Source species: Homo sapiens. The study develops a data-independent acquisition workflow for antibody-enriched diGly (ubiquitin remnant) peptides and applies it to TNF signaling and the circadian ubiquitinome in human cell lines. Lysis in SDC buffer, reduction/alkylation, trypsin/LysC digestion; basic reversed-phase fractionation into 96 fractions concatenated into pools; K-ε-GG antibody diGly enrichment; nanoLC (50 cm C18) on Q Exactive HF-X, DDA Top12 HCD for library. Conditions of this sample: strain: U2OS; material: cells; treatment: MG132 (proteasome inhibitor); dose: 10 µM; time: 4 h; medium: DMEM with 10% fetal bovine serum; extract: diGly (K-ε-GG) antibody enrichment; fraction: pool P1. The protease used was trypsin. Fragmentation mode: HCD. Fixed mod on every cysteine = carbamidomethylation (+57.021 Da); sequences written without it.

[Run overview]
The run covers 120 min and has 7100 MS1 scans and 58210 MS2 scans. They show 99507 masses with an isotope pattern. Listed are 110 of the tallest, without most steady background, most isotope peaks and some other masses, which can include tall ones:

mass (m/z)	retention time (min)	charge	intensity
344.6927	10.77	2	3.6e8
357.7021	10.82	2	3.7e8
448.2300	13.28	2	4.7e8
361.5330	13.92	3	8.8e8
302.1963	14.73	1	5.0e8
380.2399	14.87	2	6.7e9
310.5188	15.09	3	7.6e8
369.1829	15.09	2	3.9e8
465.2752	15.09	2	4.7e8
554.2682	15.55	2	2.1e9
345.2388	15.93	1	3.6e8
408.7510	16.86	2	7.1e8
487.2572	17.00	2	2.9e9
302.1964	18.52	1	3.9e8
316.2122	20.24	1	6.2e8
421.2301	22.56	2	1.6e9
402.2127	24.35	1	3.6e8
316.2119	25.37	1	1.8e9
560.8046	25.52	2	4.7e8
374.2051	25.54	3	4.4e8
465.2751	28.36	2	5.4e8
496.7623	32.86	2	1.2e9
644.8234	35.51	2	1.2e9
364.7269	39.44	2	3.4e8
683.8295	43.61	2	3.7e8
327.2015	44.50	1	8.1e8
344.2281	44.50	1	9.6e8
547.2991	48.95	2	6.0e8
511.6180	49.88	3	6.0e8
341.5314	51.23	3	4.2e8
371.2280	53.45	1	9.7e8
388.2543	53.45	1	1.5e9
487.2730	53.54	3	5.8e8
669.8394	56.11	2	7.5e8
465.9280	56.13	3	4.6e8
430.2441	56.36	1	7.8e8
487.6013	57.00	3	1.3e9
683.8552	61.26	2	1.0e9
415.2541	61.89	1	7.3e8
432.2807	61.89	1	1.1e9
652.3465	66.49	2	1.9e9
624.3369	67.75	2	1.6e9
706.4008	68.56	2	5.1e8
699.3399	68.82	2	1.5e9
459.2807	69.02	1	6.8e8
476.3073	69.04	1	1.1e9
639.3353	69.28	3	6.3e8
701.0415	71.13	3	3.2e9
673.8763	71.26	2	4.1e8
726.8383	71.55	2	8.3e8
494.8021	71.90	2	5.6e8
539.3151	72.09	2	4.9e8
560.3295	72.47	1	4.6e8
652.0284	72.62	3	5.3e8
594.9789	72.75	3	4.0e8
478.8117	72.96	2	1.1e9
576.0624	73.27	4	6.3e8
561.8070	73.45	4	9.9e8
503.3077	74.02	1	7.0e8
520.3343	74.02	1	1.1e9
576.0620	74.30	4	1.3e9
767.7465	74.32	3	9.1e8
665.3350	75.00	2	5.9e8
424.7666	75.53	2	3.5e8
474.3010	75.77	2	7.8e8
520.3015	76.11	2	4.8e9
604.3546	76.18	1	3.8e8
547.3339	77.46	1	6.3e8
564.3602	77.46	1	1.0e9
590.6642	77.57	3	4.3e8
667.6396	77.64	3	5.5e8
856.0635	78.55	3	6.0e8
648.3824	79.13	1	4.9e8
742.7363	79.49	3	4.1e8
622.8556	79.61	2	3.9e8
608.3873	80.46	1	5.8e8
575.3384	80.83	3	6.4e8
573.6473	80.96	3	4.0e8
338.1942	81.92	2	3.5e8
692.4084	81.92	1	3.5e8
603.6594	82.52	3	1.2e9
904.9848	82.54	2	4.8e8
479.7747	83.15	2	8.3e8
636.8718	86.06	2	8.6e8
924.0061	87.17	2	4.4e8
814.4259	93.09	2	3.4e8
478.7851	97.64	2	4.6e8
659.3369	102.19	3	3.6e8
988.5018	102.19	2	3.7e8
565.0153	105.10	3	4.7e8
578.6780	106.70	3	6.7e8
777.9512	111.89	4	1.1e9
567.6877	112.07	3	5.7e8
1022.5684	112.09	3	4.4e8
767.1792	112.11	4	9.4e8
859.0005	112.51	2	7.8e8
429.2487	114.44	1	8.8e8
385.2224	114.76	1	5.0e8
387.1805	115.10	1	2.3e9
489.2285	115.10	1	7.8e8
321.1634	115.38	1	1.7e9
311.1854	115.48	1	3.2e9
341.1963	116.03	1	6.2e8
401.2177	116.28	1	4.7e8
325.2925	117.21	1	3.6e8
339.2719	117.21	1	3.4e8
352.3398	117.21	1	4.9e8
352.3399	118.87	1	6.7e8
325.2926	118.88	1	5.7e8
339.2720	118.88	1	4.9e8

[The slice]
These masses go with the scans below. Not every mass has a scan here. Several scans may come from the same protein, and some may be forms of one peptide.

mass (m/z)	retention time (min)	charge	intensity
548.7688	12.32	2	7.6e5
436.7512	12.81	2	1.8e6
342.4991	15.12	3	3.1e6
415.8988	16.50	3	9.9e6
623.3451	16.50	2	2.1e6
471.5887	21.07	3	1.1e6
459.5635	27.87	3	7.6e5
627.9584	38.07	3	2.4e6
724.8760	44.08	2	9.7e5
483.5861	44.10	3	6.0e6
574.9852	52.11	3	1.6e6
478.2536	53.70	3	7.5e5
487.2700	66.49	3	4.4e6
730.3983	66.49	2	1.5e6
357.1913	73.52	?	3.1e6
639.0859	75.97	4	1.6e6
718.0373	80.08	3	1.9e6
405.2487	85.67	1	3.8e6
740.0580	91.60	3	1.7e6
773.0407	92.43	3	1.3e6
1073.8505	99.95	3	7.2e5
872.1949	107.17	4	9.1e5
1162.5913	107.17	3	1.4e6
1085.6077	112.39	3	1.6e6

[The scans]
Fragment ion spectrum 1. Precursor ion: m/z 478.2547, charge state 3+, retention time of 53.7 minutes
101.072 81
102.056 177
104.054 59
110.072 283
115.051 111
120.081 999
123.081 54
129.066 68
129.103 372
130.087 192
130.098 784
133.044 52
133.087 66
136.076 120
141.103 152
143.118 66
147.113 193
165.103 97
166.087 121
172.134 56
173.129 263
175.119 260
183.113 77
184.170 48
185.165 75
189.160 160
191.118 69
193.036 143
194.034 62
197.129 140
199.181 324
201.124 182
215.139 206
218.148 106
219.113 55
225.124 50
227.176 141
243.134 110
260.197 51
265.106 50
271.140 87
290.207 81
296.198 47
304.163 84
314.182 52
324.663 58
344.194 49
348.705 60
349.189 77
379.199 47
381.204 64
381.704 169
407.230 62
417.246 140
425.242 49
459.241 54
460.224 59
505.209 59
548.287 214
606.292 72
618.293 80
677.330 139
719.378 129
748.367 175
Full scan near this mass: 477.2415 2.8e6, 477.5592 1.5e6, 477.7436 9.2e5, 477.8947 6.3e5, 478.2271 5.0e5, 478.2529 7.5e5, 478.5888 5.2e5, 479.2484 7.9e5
Assignment: ELVTK(gg)AEMLER - 99%
Annotation:
102.06 a1
104.05 imm M
175.12 y1
215.14 a2
225.12 b2-H2O
243.13 b2
304.16 y2
417.25 y3
425.24 b4-H2O
548.29 y4
677.33 y5
748.37 y6

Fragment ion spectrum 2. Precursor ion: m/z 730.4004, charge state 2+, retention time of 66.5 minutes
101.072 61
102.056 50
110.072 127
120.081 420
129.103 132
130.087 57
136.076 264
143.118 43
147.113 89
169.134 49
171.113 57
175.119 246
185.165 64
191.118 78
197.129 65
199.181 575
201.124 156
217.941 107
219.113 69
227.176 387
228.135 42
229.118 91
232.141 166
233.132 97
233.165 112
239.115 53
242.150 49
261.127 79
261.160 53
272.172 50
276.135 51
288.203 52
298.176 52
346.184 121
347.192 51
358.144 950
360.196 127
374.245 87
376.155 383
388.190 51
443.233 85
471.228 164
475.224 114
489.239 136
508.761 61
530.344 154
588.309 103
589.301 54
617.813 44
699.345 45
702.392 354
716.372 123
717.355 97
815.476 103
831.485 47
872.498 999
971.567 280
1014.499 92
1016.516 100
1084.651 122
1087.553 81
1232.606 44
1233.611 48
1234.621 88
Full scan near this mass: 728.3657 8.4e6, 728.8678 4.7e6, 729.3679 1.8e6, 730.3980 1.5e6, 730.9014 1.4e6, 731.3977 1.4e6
Assignment: EVM(ox)LVGIGDK(gg)IR - 99%
Annotation:
102.06 a1
143.12 GI-CO internal
171.11 GI internal
175.12 y1
201.12 a2
228.14 GIG internal
229.12 b2
233.13 M(ox)L-CO internal
261.13 M(ox)L internal
288.20 y2
358.14 b3-H2O
360.20 VM(ox)L internal
376.16 b3
471.23 b4-H2O
489.24 b4
530.34 y3
588.31 b5
702.39 y5
815.48 y6
872.50 y7
971.57 y8
1084.65 y9

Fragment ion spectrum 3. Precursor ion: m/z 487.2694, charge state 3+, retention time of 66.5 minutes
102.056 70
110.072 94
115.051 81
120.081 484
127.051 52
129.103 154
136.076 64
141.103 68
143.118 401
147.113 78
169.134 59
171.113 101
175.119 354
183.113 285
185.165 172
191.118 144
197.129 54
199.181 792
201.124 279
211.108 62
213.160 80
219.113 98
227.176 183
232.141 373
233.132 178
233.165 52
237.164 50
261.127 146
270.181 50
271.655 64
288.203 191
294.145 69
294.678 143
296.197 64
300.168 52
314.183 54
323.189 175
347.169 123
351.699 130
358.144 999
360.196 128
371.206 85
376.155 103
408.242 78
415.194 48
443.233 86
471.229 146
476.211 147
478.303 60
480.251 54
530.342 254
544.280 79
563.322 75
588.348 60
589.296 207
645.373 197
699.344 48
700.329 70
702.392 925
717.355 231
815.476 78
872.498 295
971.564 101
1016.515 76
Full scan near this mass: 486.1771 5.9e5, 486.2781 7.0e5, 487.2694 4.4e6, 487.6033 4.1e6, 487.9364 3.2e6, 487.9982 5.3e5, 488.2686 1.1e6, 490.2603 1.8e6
Same neutral mass as scan 2, at another charge and at about the same time. Recurring here: scan 2's b3, y1, y2, y3, y5, y6, y7 and y8.
Assignment: EVM(ox)LVGIGDK(gg)IR - 99%
Annotation:
102.06 a1
143.12 GI-CO internal
171.11 GI internal
175.12 y1
185.17 LV-CO internal
201.12 a2
211.11 b2-H2O
213.16 LV internal
233.13 M(ox)L-CO internal
261.13 M(ox)L internal
270.18 LVG internal
288.20 y2
314.18 y4-H2O 2+
323.19 y4 2+
351.70 y5 2+
358.14 b3-H2O
360.20 VM(ox)L internal
376.16 b3
408.24 y6 2+
415.19 GDK(gg) internal
471.23 b4-H2O
530.34 y3
645.37 y4
702.39 y5
815.48 y6
872.50 y7
971.56 y8

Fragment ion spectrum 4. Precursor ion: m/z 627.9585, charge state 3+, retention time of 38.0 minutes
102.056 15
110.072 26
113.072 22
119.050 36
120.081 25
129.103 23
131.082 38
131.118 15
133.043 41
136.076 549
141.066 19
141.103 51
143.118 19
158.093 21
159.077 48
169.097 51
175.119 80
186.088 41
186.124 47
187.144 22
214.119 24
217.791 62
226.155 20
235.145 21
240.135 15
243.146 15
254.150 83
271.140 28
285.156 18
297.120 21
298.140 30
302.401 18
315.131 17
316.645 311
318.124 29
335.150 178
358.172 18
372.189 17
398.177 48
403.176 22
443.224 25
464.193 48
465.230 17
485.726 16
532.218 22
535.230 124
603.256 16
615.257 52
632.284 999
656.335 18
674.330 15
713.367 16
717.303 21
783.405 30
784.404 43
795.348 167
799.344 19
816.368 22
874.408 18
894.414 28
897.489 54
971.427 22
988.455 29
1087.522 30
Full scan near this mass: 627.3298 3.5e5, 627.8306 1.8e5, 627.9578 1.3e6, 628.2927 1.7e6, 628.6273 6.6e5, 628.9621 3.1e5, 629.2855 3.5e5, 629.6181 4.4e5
Assignment: GTICK(gg)EANVYPAECR - 99%
Annotation:
102.06 imm E
131.08 a2
133.04 imm C(cam)
136.08 imm Y
141.07 b2-H2O
141.10 PA-CO internal
158.09 y1-NH3
159.08 b2
169.10 PA internal
175.12 y1
186.09 AN internal
186.12 NV-CO internal
214.12 NV internal
254.15 b3-H2O
285.16 ANV internal
297.12 EAN-H2O internal
298.14 PAE internal
315.13 EAN internal
316.65 y5 2+
318.12 y2-NH3
335.15 y2
372.19 K(gg)E internal
398.18 y6 2+
403.18 CK(gg) internal
443.22 K(gg)EA internal
464.19 y3
485.73 b8-H2O 2+
532.22 CK(gg)E internal
535.23 y4
603.26 CK(gg)EA internal
615.26 y5-NH3
632.28 y5
674.33 b5
795.35 y6
874.41 b7
894.41 y7
971.43 b8-NH3
988.46 b8
1087.52 b9

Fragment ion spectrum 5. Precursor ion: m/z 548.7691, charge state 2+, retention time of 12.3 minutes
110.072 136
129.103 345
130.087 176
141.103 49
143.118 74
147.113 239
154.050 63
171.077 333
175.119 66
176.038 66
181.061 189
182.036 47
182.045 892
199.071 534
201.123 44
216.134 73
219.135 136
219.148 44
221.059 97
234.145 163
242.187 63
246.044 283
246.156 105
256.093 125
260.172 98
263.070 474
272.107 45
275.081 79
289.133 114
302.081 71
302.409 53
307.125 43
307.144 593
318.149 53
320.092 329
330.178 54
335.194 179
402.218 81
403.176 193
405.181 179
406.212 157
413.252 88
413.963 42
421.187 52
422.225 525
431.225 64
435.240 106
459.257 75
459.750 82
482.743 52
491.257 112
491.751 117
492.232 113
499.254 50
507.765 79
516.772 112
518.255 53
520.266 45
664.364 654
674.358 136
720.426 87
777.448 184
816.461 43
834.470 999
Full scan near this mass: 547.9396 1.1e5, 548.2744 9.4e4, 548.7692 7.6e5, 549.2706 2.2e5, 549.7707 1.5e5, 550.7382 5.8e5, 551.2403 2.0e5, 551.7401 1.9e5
Assignment: DM(ox)GIK(gg)STSK - 99%
Annotation:
129.10 y1-H2O
130.09 y1-NH3
147.11 y1
199.07 b2-CH4SO
216.13 y2-H2O
234.15 y2
256.09 b3-CH4SO
263.07 b2
302.08 b3-H2O
318.15 M(ox)GI internal
320.09 b3
335.19 y3
413.25 GIK(gg) internal
422.23 y4
431.23 K(gg)ST internal
459.26 y8-CH4SO 2+
482.74 y8-NH3 2+
491.26 y8 2+
516.77 precursor-CH4SO 2+
518.26 K(gg)STS internal
664.36 y5
777.45 y6
816.46 y7-H2O
834.47 y7

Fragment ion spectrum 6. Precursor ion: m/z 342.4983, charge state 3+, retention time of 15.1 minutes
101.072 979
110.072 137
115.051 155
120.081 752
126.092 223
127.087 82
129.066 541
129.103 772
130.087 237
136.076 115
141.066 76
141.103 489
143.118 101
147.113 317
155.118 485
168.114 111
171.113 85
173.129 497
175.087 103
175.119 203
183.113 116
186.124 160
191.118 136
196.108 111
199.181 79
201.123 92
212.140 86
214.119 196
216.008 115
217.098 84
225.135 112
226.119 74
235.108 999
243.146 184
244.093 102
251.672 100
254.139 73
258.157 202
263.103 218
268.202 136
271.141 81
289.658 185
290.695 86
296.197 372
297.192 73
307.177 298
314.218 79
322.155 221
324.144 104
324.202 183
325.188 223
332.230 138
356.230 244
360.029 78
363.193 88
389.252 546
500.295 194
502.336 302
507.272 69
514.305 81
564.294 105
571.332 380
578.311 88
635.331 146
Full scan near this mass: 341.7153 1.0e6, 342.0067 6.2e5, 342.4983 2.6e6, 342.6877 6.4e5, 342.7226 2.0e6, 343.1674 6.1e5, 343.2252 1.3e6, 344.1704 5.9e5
Assignment: GADFAK(gg)M(ox)R - 99%
Annotation:
101.07 a2
120.08 imm F
129.07 b2
175.12 y1
244.09 b3
258.16 y2-CH4SO
322.16 y2
500.30 y3-CH4SO
564.29 y3
571.33 y4-CH4SO
635.33 y4

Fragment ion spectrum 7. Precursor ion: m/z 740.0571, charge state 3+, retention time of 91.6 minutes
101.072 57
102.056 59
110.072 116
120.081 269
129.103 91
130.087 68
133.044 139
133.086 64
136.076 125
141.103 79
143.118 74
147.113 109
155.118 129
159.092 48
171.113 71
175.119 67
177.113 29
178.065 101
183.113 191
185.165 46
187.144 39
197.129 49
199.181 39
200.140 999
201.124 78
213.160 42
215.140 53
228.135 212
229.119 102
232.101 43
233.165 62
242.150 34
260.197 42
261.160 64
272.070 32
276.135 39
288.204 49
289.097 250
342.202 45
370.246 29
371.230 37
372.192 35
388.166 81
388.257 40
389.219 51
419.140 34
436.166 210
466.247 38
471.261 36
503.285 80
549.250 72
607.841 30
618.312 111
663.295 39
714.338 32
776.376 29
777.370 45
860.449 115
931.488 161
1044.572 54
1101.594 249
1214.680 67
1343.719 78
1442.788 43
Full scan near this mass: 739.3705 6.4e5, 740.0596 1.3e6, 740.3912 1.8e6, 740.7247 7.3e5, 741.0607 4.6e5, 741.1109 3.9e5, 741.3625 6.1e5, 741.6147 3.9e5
Assignment: NICQFLVEIGLAK(gg)DDQLK - 99%
Annotation:
101.07 imm Q
102.06 imm E
120.08 imm F
129.10 y1-H2O
130.09 y1-NH3
133.04 imm C(cam)
143.12 IG-CO internal
147.11 y1
171.11 IG internal
185.17 LV-CO internal
200.14 a2
201.12 VE-CO internal
213.16 LV internal
228.14 b2
229.12 VE internal
233.17 FL-CO internal
242.15 QL internal
260.20 y2
261.16 FL internal
276.14 QF internal
289.10 CQ internal
342.20 LVE internal
370.25 y3-H2O
371.23 y3-NH3
388.17 b3
388.26 y3
389.22 QFL internal
436.17 CQF internal
466.25 y7 2+
503.29 y4
549.25 ICQF internal
607.84 y10 2+
618.31 y5
663.30 b5
776.38 b6
860.45 y6
931.49 y7
1044.57 y8
1101.59 y9
1214.68 y10
1343.72 y11
1442.79 y12

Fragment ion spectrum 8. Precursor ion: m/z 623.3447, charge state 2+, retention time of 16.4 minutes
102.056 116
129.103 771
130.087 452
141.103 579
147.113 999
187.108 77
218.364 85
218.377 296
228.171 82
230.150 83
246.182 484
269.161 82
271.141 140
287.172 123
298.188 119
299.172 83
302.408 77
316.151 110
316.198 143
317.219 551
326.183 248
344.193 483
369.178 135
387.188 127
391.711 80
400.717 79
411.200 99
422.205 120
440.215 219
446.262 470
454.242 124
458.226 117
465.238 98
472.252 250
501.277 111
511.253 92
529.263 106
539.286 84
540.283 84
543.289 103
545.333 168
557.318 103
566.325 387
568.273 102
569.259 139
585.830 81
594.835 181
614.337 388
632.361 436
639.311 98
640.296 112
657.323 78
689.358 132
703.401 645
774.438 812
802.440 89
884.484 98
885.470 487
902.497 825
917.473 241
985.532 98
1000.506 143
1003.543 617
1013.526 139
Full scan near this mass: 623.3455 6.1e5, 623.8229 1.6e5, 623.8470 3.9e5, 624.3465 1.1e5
Assignment: K(gg)TQAASVEAVK - 99%
Annotation:
102.06 imm E
129.10 y1-H2O
130.09 y1-NH3
147.11 y1
187.11 SV internal
228.17 y2-H2O
246.18 y2
271.14 QAA internal
316.15 SVE internal
316.20 a2
317.22 y3
326.18 b2-H2O
344.19 b2
387.19 ASVE internal
391.71 b7-H2O 2+
400.72 b7 2+
446.26 y4
454.24 b3-H2O
465.24 b8 2+
472.25 b3
543.29 b4
545.33 y5
632.36 y6
703.40 y7
774.44 y8
884.48 y9-H2O
885.47 y9-NH3
902.50 y9
985.53 y10-H2O
1000.51 b9
1003.54 y10

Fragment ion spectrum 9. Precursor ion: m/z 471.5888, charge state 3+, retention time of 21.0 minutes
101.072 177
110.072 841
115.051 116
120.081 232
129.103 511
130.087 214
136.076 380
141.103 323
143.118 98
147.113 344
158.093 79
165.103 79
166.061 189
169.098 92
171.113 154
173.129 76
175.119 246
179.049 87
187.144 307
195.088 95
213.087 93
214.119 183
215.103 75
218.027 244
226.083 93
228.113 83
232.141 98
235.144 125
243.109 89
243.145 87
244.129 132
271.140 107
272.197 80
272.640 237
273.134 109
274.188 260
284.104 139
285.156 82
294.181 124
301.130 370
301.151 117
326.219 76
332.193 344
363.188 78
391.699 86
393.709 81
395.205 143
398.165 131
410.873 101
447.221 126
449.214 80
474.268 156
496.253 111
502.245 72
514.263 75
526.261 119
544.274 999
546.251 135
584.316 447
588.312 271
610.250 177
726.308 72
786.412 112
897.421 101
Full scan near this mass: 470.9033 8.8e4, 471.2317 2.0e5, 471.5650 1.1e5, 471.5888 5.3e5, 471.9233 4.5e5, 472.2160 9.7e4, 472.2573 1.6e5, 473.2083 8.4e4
Assignment: LGNQTLK(gg)PDGQK - 99%
Annotation:
101.07 imm Q
129.10 y1-H2O
130.09 y1-NH3
143.12 a2
147.11 y1
171.11 b2
272.64 y5 2+
285.16 b3
332.19 y3
393.71 y6 2+
395.21 b4-H2O
398.17 PDGQ internal
447.22 y4
496.25 b5-H2O
514.26 b5
526.26 y5-H2O
544.27 y5
786.41 y6

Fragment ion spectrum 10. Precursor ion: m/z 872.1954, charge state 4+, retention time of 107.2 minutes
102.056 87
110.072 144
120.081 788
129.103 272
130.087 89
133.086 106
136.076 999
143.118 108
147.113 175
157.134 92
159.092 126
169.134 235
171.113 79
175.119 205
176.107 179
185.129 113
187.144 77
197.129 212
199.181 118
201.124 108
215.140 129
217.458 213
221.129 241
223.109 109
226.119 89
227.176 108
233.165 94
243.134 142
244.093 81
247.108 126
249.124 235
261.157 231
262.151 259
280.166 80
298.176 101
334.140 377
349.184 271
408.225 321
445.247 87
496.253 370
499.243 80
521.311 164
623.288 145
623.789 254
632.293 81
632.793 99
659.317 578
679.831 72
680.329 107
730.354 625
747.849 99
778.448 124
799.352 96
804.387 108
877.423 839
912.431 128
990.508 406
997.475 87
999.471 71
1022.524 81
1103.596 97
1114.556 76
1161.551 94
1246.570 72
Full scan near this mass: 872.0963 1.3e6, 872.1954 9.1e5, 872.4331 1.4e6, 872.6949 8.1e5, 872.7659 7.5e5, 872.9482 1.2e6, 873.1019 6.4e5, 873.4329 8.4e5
Assignment: K(gg)PPTFGDASVIALELLNSGYEFDEGSIIFNK - 60%
Annotation:
102.06 imm E
120.08 imm F
129.10 y1-H2O
130.09 y1-NH3
136.08 imm Y
147.11 y1
244.09 GDA internal
261.16 y2
408.23 y3
445.25 y8-H2O 2+
499.24 b9-H2O 2+
521.31 y4
778.45 y7
997.48 b9-H2O
1022.52 y9
1114.56 b10
Looks chimeric with: FTPVTEEDQISYTLLFAYFSSR [z=3] - y1 175.12, b2 249.12, y2 262.15, y3 349.18, y4 496.25, y5 659.32, y6 730.35, y7 877.42, y8 990.51, y9 1103.60

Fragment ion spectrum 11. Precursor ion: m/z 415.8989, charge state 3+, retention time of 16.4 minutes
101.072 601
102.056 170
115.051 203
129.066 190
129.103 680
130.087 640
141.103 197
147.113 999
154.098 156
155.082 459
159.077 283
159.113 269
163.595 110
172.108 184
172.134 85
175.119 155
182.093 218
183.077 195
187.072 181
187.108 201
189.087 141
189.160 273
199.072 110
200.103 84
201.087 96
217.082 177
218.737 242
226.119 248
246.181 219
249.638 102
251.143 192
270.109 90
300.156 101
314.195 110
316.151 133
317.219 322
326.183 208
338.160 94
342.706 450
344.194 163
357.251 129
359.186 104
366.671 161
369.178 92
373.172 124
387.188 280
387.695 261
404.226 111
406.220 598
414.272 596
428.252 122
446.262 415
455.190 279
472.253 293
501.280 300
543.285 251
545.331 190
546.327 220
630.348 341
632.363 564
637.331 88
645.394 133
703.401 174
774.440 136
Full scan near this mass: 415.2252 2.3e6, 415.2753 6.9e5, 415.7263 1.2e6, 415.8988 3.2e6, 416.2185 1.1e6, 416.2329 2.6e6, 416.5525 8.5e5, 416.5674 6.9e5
Same neutral mass as scan 8, in a different charge state and at about the same time. Recurring here: scan 8's y1, y2, y3, y4, y5, y6, y7 and y8.
Assignment: K(gg)TQAASVEAVK - 99%
Annotation:
101.07 imm Q
102.06 imm E
129.10 y1-H2O
130.09 y1-NH3
147.11 y1
159.11 y3 2+
163.60 b2-H2O 2+
246.18 y2
300.16 VEA internal
316.15 SVE internal
317.22 y3
326.18 b2-H2O
344.19 b2
387.19 ASVE internal
428.25 y4-H2O
446.26 y4
472.25 b3
543.29 b4
545.33 y5
632.36 y6
703.40 y7
774.44 y8

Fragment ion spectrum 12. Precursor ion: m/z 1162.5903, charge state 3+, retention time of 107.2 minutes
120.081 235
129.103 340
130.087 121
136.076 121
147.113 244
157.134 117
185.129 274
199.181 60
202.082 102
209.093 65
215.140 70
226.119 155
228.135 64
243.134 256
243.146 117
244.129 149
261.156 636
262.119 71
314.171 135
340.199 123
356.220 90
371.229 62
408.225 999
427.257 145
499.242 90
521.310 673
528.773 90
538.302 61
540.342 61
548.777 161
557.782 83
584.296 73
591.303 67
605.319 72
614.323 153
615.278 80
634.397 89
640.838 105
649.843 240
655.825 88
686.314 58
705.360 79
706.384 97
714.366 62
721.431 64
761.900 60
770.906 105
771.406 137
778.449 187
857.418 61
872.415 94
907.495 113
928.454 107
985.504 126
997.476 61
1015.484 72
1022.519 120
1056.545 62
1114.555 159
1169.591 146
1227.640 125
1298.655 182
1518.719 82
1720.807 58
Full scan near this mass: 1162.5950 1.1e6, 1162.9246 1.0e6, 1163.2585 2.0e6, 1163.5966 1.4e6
Assignment: K(gg)PPTFGDASVIALELLNSGYEFDEGSIIFNK - 99%
Annotation:
120.08 imm F
129.10 y1-H2O
130.09 y1-NH3
136.08 imm Y
147.11 y1
157.13 IA-CO internal
185.13 IA internal
202.08 NS internal
215.14 LE-CO internal
228.14 LN internal
243.13 LE internal
243.15 y2-H2O
244.13 y2-NH3
261.16 y2
262.12 FN internal
314.17 ALE internal
340.20 b2
356.22 LEL internal
371.23 ASVI internal
408.23 y3
427.26 IALE internal
499.24 b9-H2O 2+
521.31 y4
538.30 b4
548.78 b10-H2O 2+
557.78 b10 2+
605.32 b11-H2O 2+
614.32 b11 2+
615.28 PPTFGD internal
634.40 y5
640.84 b12-H2O 2+
649.84 b12 2+
706.38 b13 2+
721.43 y6
761.90 b14-H2O 2+
770.91 b14 2+
771.41 b14 2+ iso1
778.45 y7
857.42 b7
907.50 y8
928.45 b8
997.48 b9-H2O
1015.48 b9
1022.52 y9
1114.56 b10
1169.59 y10
1227.64 b11
1518.72 y13

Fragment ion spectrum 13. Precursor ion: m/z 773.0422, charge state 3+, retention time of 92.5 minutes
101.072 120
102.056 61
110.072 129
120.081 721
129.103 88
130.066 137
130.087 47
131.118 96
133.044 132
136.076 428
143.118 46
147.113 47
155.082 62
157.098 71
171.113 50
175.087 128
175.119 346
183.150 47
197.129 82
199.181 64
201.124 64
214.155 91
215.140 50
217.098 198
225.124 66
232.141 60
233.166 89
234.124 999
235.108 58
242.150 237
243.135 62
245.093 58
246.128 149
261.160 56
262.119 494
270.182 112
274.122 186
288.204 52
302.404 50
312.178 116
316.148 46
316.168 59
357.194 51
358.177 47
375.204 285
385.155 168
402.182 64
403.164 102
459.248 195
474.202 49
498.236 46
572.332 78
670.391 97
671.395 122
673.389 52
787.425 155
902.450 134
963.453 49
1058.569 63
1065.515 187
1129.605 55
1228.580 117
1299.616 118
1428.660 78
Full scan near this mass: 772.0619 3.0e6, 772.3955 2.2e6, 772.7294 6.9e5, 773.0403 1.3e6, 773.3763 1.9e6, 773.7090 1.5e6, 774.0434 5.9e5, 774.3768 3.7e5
Assignment: NFIQLCLEAYYDNTIFHR - 99%
Annotation:
101.07 imm Q
102.06 imm E
110.07 imm H
120.08 imm F
133.04 imm C(cam)
136.08 imm Y
175.12 y1
197.13 TI-H2O internal
214.16 IQ-CO internal
215.14 TI internal
225.12 LE-H2O internal
233.17 FI-CO internal
234.12 a2
235.11 AY internal
242.15 IQ internal
243.14 LE internal
245.09 b2-NH3
246.13 LC-CO internal
261.16 FI internal
262.12 b2
274.12 LC internal
312.18 y2
357.19 b3-H2O
358.18 b3-NH3
375.20 b3
385.16 CLE-H2O internal
402.18 QLC internal
403.16 CLE internal
459.25 y3
474.20 CLEA internal
572.33 y4
787.43 y6
902.45 y7
963.45 y15-NH3 2+
1065.52 y8
1228.58 y9
1299.62 y10
1428.66 y11

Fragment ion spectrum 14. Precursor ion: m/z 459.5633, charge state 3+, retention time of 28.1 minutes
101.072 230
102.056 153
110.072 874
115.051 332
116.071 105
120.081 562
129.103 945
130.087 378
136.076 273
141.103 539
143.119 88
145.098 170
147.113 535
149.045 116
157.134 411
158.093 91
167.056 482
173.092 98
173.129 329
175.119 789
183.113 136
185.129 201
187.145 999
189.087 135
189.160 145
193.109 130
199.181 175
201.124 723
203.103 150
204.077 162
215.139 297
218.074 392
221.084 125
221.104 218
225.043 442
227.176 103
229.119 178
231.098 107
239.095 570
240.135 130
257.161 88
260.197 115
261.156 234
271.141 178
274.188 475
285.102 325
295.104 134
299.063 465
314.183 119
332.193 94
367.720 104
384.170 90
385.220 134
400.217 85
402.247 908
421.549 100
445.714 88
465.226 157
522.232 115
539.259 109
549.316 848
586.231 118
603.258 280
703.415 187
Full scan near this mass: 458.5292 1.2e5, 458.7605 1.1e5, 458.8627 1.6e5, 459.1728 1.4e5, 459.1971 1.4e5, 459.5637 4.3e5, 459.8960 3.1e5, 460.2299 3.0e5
Assignment: HM(ox)VSDK(gg)FQVR - 99%
Annotation:
101.07 imm Q
110.07 imm H
120.08 imm F
158.09 y1-NH3
175.12 y1
221.10 b2-CH4SO
257.16 y2-NH3
274.19 y2
285.10 b2
384.17 b3
385.22 y3-NH3
402.25 y3
522.23 b5-CH4SO
549.32 y4
586.23 b5

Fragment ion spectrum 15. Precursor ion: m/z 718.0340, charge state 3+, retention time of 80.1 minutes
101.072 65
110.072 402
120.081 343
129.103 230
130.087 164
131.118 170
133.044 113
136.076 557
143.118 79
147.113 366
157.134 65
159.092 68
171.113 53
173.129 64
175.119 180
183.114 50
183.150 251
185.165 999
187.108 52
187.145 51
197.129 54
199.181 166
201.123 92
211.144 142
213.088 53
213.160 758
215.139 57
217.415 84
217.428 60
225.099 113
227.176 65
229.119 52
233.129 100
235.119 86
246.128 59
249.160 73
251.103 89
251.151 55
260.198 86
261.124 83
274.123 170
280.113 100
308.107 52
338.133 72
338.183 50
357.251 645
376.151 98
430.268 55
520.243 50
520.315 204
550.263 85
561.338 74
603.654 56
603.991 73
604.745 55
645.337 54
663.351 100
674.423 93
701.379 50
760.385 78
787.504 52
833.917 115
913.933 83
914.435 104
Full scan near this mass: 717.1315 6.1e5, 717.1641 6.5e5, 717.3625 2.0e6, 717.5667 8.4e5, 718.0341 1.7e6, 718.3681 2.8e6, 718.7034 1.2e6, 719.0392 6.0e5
Assignment: VLLCFSNGNHYDIVYPIK - 90%
Annotation:
110.07 imm H
120.08 imm F
129.10 y1-H2O
130.09 y1-NH3
133.04 imm C(cam)
136.08 imm Y
147.11 y1
183.15 PI-CO internal
185.17 a2
199.18 LL-CO internal
201.12 DI-CO internal
211.14 PI internal
213.16 b2
227.18 LL internal
229.12 DI internal
233.13 YP-CO internal
246.13 LC-CO internal
260.20 y2
261.12 YP internal
274.12 LC internal
280.11 CF-CO internal
308.11 CF internal
357.25 y3
520.32 y4
760.39 y13 2+
833.92 y14 2+
913.93 y15 2+
914.44 y15 2+ iso1

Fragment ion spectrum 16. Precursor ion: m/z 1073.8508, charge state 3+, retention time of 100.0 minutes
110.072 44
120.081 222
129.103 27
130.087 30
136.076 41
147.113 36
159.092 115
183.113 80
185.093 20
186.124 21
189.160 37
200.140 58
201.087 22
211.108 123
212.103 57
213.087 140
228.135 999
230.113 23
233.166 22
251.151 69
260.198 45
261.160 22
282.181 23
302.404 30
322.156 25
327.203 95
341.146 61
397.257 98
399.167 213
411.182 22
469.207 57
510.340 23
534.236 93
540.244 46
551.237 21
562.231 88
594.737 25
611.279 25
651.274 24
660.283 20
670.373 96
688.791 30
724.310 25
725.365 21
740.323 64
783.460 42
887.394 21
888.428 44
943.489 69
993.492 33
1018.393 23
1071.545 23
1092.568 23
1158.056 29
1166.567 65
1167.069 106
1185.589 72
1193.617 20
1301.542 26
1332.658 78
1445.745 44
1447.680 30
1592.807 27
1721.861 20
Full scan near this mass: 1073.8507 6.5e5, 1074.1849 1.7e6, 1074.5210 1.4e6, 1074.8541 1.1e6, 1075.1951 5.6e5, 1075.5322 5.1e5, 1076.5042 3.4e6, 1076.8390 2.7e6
Assignment: LNVPDWYPNEQAAEFLFNQCICIHLK - 99%
Annotation:
110.07 imm H
120.08 imm F
129.10 y1-H2O
130.09 y1-NH3
136.08 imm Y
147.11 y1
159.09 imm W
185.09 PD-CO internal
200.14 a2
201.09 AE internal
211.11 b2-NH3
212.10 PN internal
213.09 PD internal
228.14 b2
233.17 FL-CO internal
251.15 IH internal
260.20 y2
261.16 FL internal
327.20 b3
341.15 PNE internal
397.26 y3
399.17 PDW internal
411.18 CIH internal
469.21 PNEQ internal
510.34 y4
540.24 PNEQA internal
562.23 PDWY internal
611.28 PNEQAA internal
670.37 y5
725.37 b6
783.46 y6
888.43 b7
943.49 y7
1071.55 y8
1158.06 y19-NH3 2+
1166.57 y19 2+
1167.07 y19 2+ iso1
1185.59 y9
1332.66 y10
1445.75 y11
1592.81 y12
1721.86 y13

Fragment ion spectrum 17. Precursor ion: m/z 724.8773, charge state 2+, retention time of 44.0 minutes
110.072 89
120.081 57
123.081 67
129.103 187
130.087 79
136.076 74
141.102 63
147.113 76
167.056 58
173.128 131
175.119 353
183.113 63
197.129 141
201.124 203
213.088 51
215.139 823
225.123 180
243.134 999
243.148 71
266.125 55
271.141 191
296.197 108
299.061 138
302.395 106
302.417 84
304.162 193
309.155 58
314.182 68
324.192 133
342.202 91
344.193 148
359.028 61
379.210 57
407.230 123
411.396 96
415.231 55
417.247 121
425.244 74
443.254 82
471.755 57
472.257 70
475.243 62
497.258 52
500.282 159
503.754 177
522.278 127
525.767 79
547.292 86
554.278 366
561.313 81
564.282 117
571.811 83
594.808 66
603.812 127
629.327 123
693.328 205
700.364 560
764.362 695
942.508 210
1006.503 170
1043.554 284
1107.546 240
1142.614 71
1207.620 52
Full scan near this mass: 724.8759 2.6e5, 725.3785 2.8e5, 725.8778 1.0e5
Against scan 1, this peptide measures about 16.00 Da heavier. Recurring here: scan 1's b2, y1, y2 and y3. Shifted by that mass: scan 1's y4 to 564.28, y5 to 693.33, y6 to 764.36.
Assignment: ELVTK(gg)AEM(ox)LER - 99%
Annotation:
173.13 VT-CO internal
175.12 y1
183.11 VT-H2O internal
201.12 VT internal
215.14 a2
225.12 b2-H2O
243.13 b2
304.16 y2
314.18 K(gg)A internal
324.19 b3-H2O
342.20 b3
344.19 TK(gg) internal
415.23 TK(gg)A internal
417.25 y3
425.24 b4-H2O
443.25 b4
471.76 y7-CH4SO 2+
500.28 y4-CH4SO
503.75 y7 2+
522.28 y8-CH4SO 2+
554.28 y8 2+
564.28 y4
571.81 y9-CH4SO 2+
594.81 y9-H2O 2+
603.81 y9 2+
629.33 y5-CH4SO
693.33 y5
700.36 y6-CH4SO
764.36 y6
942.51 y7-CH4SO
1006.50 y7
1043.55 y8-CH4SO
1107.55 y8
1142.61 y9-CH4SO

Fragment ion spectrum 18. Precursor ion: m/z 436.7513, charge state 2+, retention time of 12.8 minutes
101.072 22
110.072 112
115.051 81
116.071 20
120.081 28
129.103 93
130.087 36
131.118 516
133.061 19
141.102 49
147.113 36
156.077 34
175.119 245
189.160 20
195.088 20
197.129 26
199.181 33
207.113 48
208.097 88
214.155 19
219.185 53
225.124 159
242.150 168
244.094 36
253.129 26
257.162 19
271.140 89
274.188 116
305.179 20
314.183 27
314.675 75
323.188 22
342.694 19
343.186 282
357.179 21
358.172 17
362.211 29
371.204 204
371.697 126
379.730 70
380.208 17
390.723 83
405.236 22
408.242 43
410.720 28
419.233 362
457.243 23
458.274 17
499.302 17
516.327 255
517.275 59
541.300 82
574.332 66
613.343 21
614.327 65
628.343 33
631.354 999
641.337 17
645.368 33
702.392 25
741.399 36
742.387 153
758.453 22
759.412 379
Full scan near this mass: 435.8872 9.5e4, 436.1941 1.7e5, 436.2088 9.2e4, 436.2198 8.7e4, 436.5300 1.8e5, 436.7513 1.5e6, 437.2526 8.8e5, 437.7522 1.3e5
Assignment: LGADK(gg)VR - 95%
Annotation:
175.12 y1
214.16 a3
242.15 b3
244.09 GAD internal
257.16 y2-NH3
274.19 y2
342.69 y5-H2O 2+
343.19 y5-NH3 2+
357.18 b4
358.17 DK(gg) internal
371.20 y6-H2O 2+
371.70 y6-NH3 2+
380.21 y6 2+
457.24 DK(gg)V internal
499.30 y3-NH3
516.33 y3
613.34 y4-H2O
614.33 y4-NH3
631.35 y4
702.39 y5
741.40 y6-H2O
742.39 y6-NH3
759.41 y6

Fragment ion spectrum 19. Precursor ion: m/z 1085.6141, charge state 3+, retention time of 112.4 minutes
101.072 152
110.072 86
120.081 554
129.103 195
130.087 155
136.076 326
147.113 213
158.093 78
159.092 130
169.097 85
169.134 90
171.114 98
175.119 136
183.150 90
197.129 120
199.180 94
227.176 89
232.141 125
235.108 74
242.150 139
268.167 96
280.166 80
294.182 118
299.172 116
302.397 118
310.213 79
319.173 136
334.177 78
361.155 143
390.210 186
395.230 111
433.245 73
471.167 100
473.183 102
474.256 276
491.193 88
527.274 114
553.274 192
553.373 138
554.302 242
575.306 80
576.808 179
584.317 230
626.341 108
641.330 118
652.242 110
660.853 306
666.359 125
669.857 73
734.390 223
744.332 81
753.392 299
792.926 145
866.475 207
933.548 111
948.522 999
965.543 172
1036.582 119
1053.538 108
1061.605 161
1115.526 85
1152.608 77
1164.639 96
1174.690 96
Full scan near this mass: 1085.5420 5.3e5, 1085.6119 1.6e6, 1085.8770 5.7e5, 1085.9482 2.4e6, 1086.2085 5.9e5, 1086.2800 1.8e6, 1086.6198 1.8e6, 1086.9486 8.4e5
Assignment: NAWDKEPVLVVSFVVGGLAVILPPLSPYFK - 90%
Annotation:
120.08 imm F
129.10 y1-H2O
130.09 y1-NH3
136.08 imm Y
147.11 y1
158.09 a2
159.09 imm W
169.13 PV-CO internal
171.11 GL internal
197.13 PV internal
199.18 IL-CO internal
227.18 IL internal
235.11 SF internal
242.15 GLA internal
294.18 y2
299.17 GGLA internal
310.21 PVL internal
334.18 VSF internal
395.23 PPLS internal
433.25 VVSF internal
527.27 b9 2+
554.30 y4
576.81 b10 2+
626.34 b11 2+
641.33 y5
660.85 b12-H2O 2+
669.86 b12 2+
734.39 b13-H2O 2+
744.33 b6
792.93 b14 2+
948.52 y8
1053.54 b9
1061.61 y9
1152.61 b10
1174.69 y10

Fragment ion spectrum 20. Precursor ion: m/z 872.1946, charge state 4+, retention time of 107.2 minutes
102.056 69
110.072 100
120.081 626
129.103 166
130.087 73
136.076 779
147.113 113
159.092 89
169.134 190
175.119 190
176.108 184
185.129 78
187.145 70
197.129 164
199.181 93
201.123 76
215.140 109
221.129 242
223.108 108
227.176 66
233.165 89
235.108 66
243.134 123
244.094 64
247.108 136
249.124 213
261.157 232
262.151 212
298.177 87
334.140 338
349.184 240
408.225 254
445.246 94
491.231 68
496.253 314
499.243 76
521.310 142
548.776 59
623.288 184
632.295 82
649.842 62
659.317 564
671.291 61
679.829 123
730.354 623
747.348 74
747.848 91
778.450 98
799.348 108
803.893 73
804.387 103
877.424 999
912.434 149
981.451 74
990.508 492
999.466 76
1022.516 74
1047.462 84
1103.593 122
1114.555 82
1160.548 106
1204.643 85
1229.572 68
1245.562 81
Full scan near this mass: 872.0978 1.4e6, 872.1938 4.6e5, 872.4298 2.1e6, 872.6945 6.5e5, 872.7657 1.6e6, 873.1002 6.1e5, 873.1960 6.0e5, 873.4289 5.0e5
Same neutral mass as scan 12, in a different charge state and at about the same time. The peaks in common include scan 12's b10, b12 2+, y1, y2, y3, y4, y7 and y9.
Assignment: K(gg)PPTFGDASVIALELLNSGYEFDEGSIIFNK - 90%
Annotation:
102.06 imm E
120.08 imm F
129.10 y1-H2O
130.09 y1-NH3
136.08 imm Y
147.11 y1
244.09 GDA internal
261.16 y2
408.23 y3
445.25 y8-H2O 2+
499.24 b9-H2O 2+
521.31 y4
548.78 b10-H2O 2+
649.84 b12 2+
778.45 y7
1022.52 y9
1114.56 b10
Looks chimeric with: FTPVTEEDQISYTLLFAYFSSR [z=3] - y1 175.12, b2 249.12, y2 262.15, y3 349.18, y4 496.25, y5 659.32, y6 730.35, y7 877.42, y8 990.51, b9 1047.46, y9 1103.59, b10 1160.55, y10 1204.64

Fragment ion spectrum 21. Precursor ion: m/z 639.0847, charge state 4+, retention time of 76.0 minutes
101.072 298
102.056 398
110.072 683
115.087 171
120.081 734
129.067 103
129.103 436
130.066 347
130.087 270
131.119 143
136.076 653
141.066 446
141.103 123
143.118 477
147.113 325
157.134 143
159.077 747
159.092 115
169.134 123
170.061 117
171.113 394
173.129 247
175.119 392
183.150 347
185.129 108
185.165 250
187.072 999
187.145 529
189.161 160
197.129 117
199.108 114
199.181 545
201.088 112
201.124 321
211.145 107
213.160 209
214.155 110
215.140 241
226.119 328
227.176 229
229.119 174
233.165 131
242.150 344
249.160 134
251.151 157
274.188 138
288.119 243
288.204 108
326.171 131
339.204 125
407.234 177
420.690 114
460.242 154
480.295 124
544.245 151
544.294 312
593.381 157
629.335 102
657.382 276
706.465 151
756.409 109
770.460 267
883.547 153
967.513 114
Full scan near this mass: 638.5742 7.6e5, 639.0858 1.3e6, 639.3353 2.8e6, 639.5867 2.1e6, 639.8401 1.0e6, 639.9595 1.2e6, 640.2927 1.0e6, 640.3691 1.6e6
Assignment: GETPLDM(ox)ALQNK(gg)NQLIIHM(ox)LK - 90%
Annotation:
101.07 imm Q
102.06 imm E
110.07 imm H
129.10 y1-H2O
130.09 y1-NH3
147.11 y1
159.08 a2
187.07 b2
288.12 b3
326.17 PLD internal
407.23 y3
480.30 y4-CH4SO
544.25 PLDM(ox)A internal
544.29 y4
593.38 y5-CH4SO
657.38 y5
706.47 y6-CH4SO
770.46 y6
883.55 y7

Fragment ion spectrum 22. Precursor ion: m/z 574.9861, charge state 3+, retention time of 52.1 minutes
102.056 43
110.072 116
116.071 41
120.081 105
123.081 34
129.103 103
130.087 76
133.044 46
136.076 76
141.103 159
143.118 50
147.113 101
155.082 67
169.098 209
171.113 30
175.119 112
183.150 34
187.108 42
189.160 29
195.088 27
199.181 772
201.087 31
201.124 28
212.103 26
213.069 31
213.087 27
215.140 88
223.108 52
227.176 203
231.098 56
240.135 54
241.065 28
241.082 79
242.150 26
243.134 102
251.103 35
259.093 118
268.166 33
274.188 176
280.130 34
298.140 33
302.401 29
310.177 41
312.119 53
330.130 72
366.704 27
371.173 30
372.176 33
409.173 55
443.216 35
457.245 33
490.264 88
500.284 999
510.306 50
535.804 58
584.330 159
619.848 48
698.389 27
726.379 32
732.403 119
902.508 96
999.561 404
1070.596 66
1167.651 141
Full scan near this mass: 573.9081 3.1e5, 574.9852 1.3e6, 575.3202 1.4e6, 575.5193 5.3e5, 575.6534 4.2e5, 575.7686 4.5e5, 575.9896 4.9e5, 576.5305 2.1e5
Assignment: IIEEAPAPGIK(gg)SEVR - 99%
Annotation:
102.06 imm E
141.10 AP-CO internal
143.12 GI-CO internal
155.08 PG internal
169.10 AP internal
171.11 GI internal
175.12 y1
199.18 a2
201.09 EA internal
215.14 IE-CO internal
227.18 b2
231.10 EE-CO internal
240.14 APA internal
241.08 EE-H2O internal
243.13 IE internal
259.09 EE internal
268.17 PGI internal
274.19 y2
280.13 EAP-H2O internal
298.14 EAP internal
312.12 EEA-H2O internal
330.13 EEA internal
366.70 y5 2+
372.18 IEE internal
443.22 IEEA internal
490.26 y4
500.28 y8 2+
510.31 PGIK(gg) internal
535.80 y9 2+
584.33 y10 2+
619.85 y11 2+
726.38 PGIK(gg)SE internal
732.40 y5
902.51 y7
999.56 y8
1070.60 y9
1167.65 y10

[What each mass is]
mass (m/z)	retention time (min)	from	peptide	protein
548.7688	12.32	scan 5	DM(ox)GIK(gg)STSK	MCCC1
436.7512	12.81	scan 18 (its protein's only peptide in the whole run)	LGADK(gg)VR	birA of Escherichia coli, a contaminant (rests on one peptide)
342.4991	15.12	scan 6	GADFAK(gg)M(ox)R	POLR1B
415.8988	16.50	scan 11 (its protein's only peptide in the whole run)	K(gg)TQAASVEAVK	POLD2 (rests on one peptide)
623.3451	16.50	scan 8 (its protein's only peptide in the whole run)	K(gg)TQAASVEAVK	POLD2 (rests on one peptide)
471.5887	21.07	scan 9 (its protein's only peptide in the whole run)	LGNQTLK(gg)PDGQK	LIN54 (rests on one peptide)
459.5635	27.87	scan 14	HM(ox)VSDK(gg)FQVR	POLR1B
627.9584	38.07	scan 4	GTICK(gg)EANVYPAECR	POLR1B
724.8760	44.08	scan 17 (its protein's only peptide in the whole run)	ELVTK(gg)AEM(ox)LER	MAGEA4 (rests on one peptide)
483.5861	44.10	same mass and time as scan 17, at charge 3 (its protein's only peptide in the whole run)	ELVTK(gg)AEM(ox)LER	MAGEA4 (rests on one peptide)
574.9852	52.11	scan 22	IIEEAPAPGIK(gg)SEVR	MCCC1
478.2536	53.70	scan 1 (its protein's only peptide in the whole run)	ELVTK(gg)AEMLER	MAGEA4 (rests on one peptide)
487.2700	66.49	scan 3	EVM(ox)LVGIGDK(gg)IR	ATP5F1C
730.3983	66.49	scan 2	EVM(ox)LVGIGDK(gg)IR	ATP5F1C
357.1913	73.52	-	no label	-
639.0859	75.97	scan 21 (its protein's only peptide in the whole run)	GETPLDM(ox)ALQNK(gg)NQLIIHM(ox)LK	ZDHHC13 (rests on one peptide)
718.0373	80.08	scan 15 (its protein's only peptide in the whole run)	VLLCFSNGNHYDIVYPIK	OTUD4 (rests on one peptide)
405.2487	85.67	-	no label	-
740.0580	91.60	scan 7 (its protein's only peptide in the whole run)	NICQFLVEIGLAK(gg)DDQLK	EIF1 (rests on one peptide)
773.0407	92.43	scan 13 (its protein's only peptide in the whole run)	NFIQLCLEAYYDNTIFHR	CWC27 (rests on one peptide)
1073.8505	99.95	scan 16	LNVPDWYPNEQAAEFLFNQCICIHLK	POLR1B
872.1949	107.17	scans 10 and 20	K(gg)PPTFGDASVIALELLNSGYEFDEGSIIFNK	ATP5F1C
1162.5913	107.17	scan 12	K(gg)PPTFGDASVIALELLNSGYEFDEGSIIFNK	ATP5F1C
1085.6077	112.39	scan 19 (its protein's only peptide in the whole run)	NAWDKEPVLVVSFVVGGLAVILPPLSPYFK	NDUFA3 (rests on one peptide)

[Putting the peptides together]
- Scans 2, 3, 12 and 20: 2 peptides of ATP synthase F(1) complex subunit gamma, mitochondrial (ATP5F1C, P36542). These scans cover residues 127-138 and 159-189 of its 298 residues. Scan 10 may belong here too.
- Scans 4, 6, 14 and 16: 4 peptides of DNA-directed RNA polymerase I subunit RPA2 (POLR1B, Q9H9Y6). These scans cover residues 90-104, 312-337, 475-482 and 1004-1013 of its 1135 residues.
- Scans 5 and 22: 2 peptides of Methylcrotonoyl-CoA carboxylase subunit alpha, mitochondrial (MCCC1, Q96RQ3). These scans cover residues 159-167 and 285-299 of its 725 residues.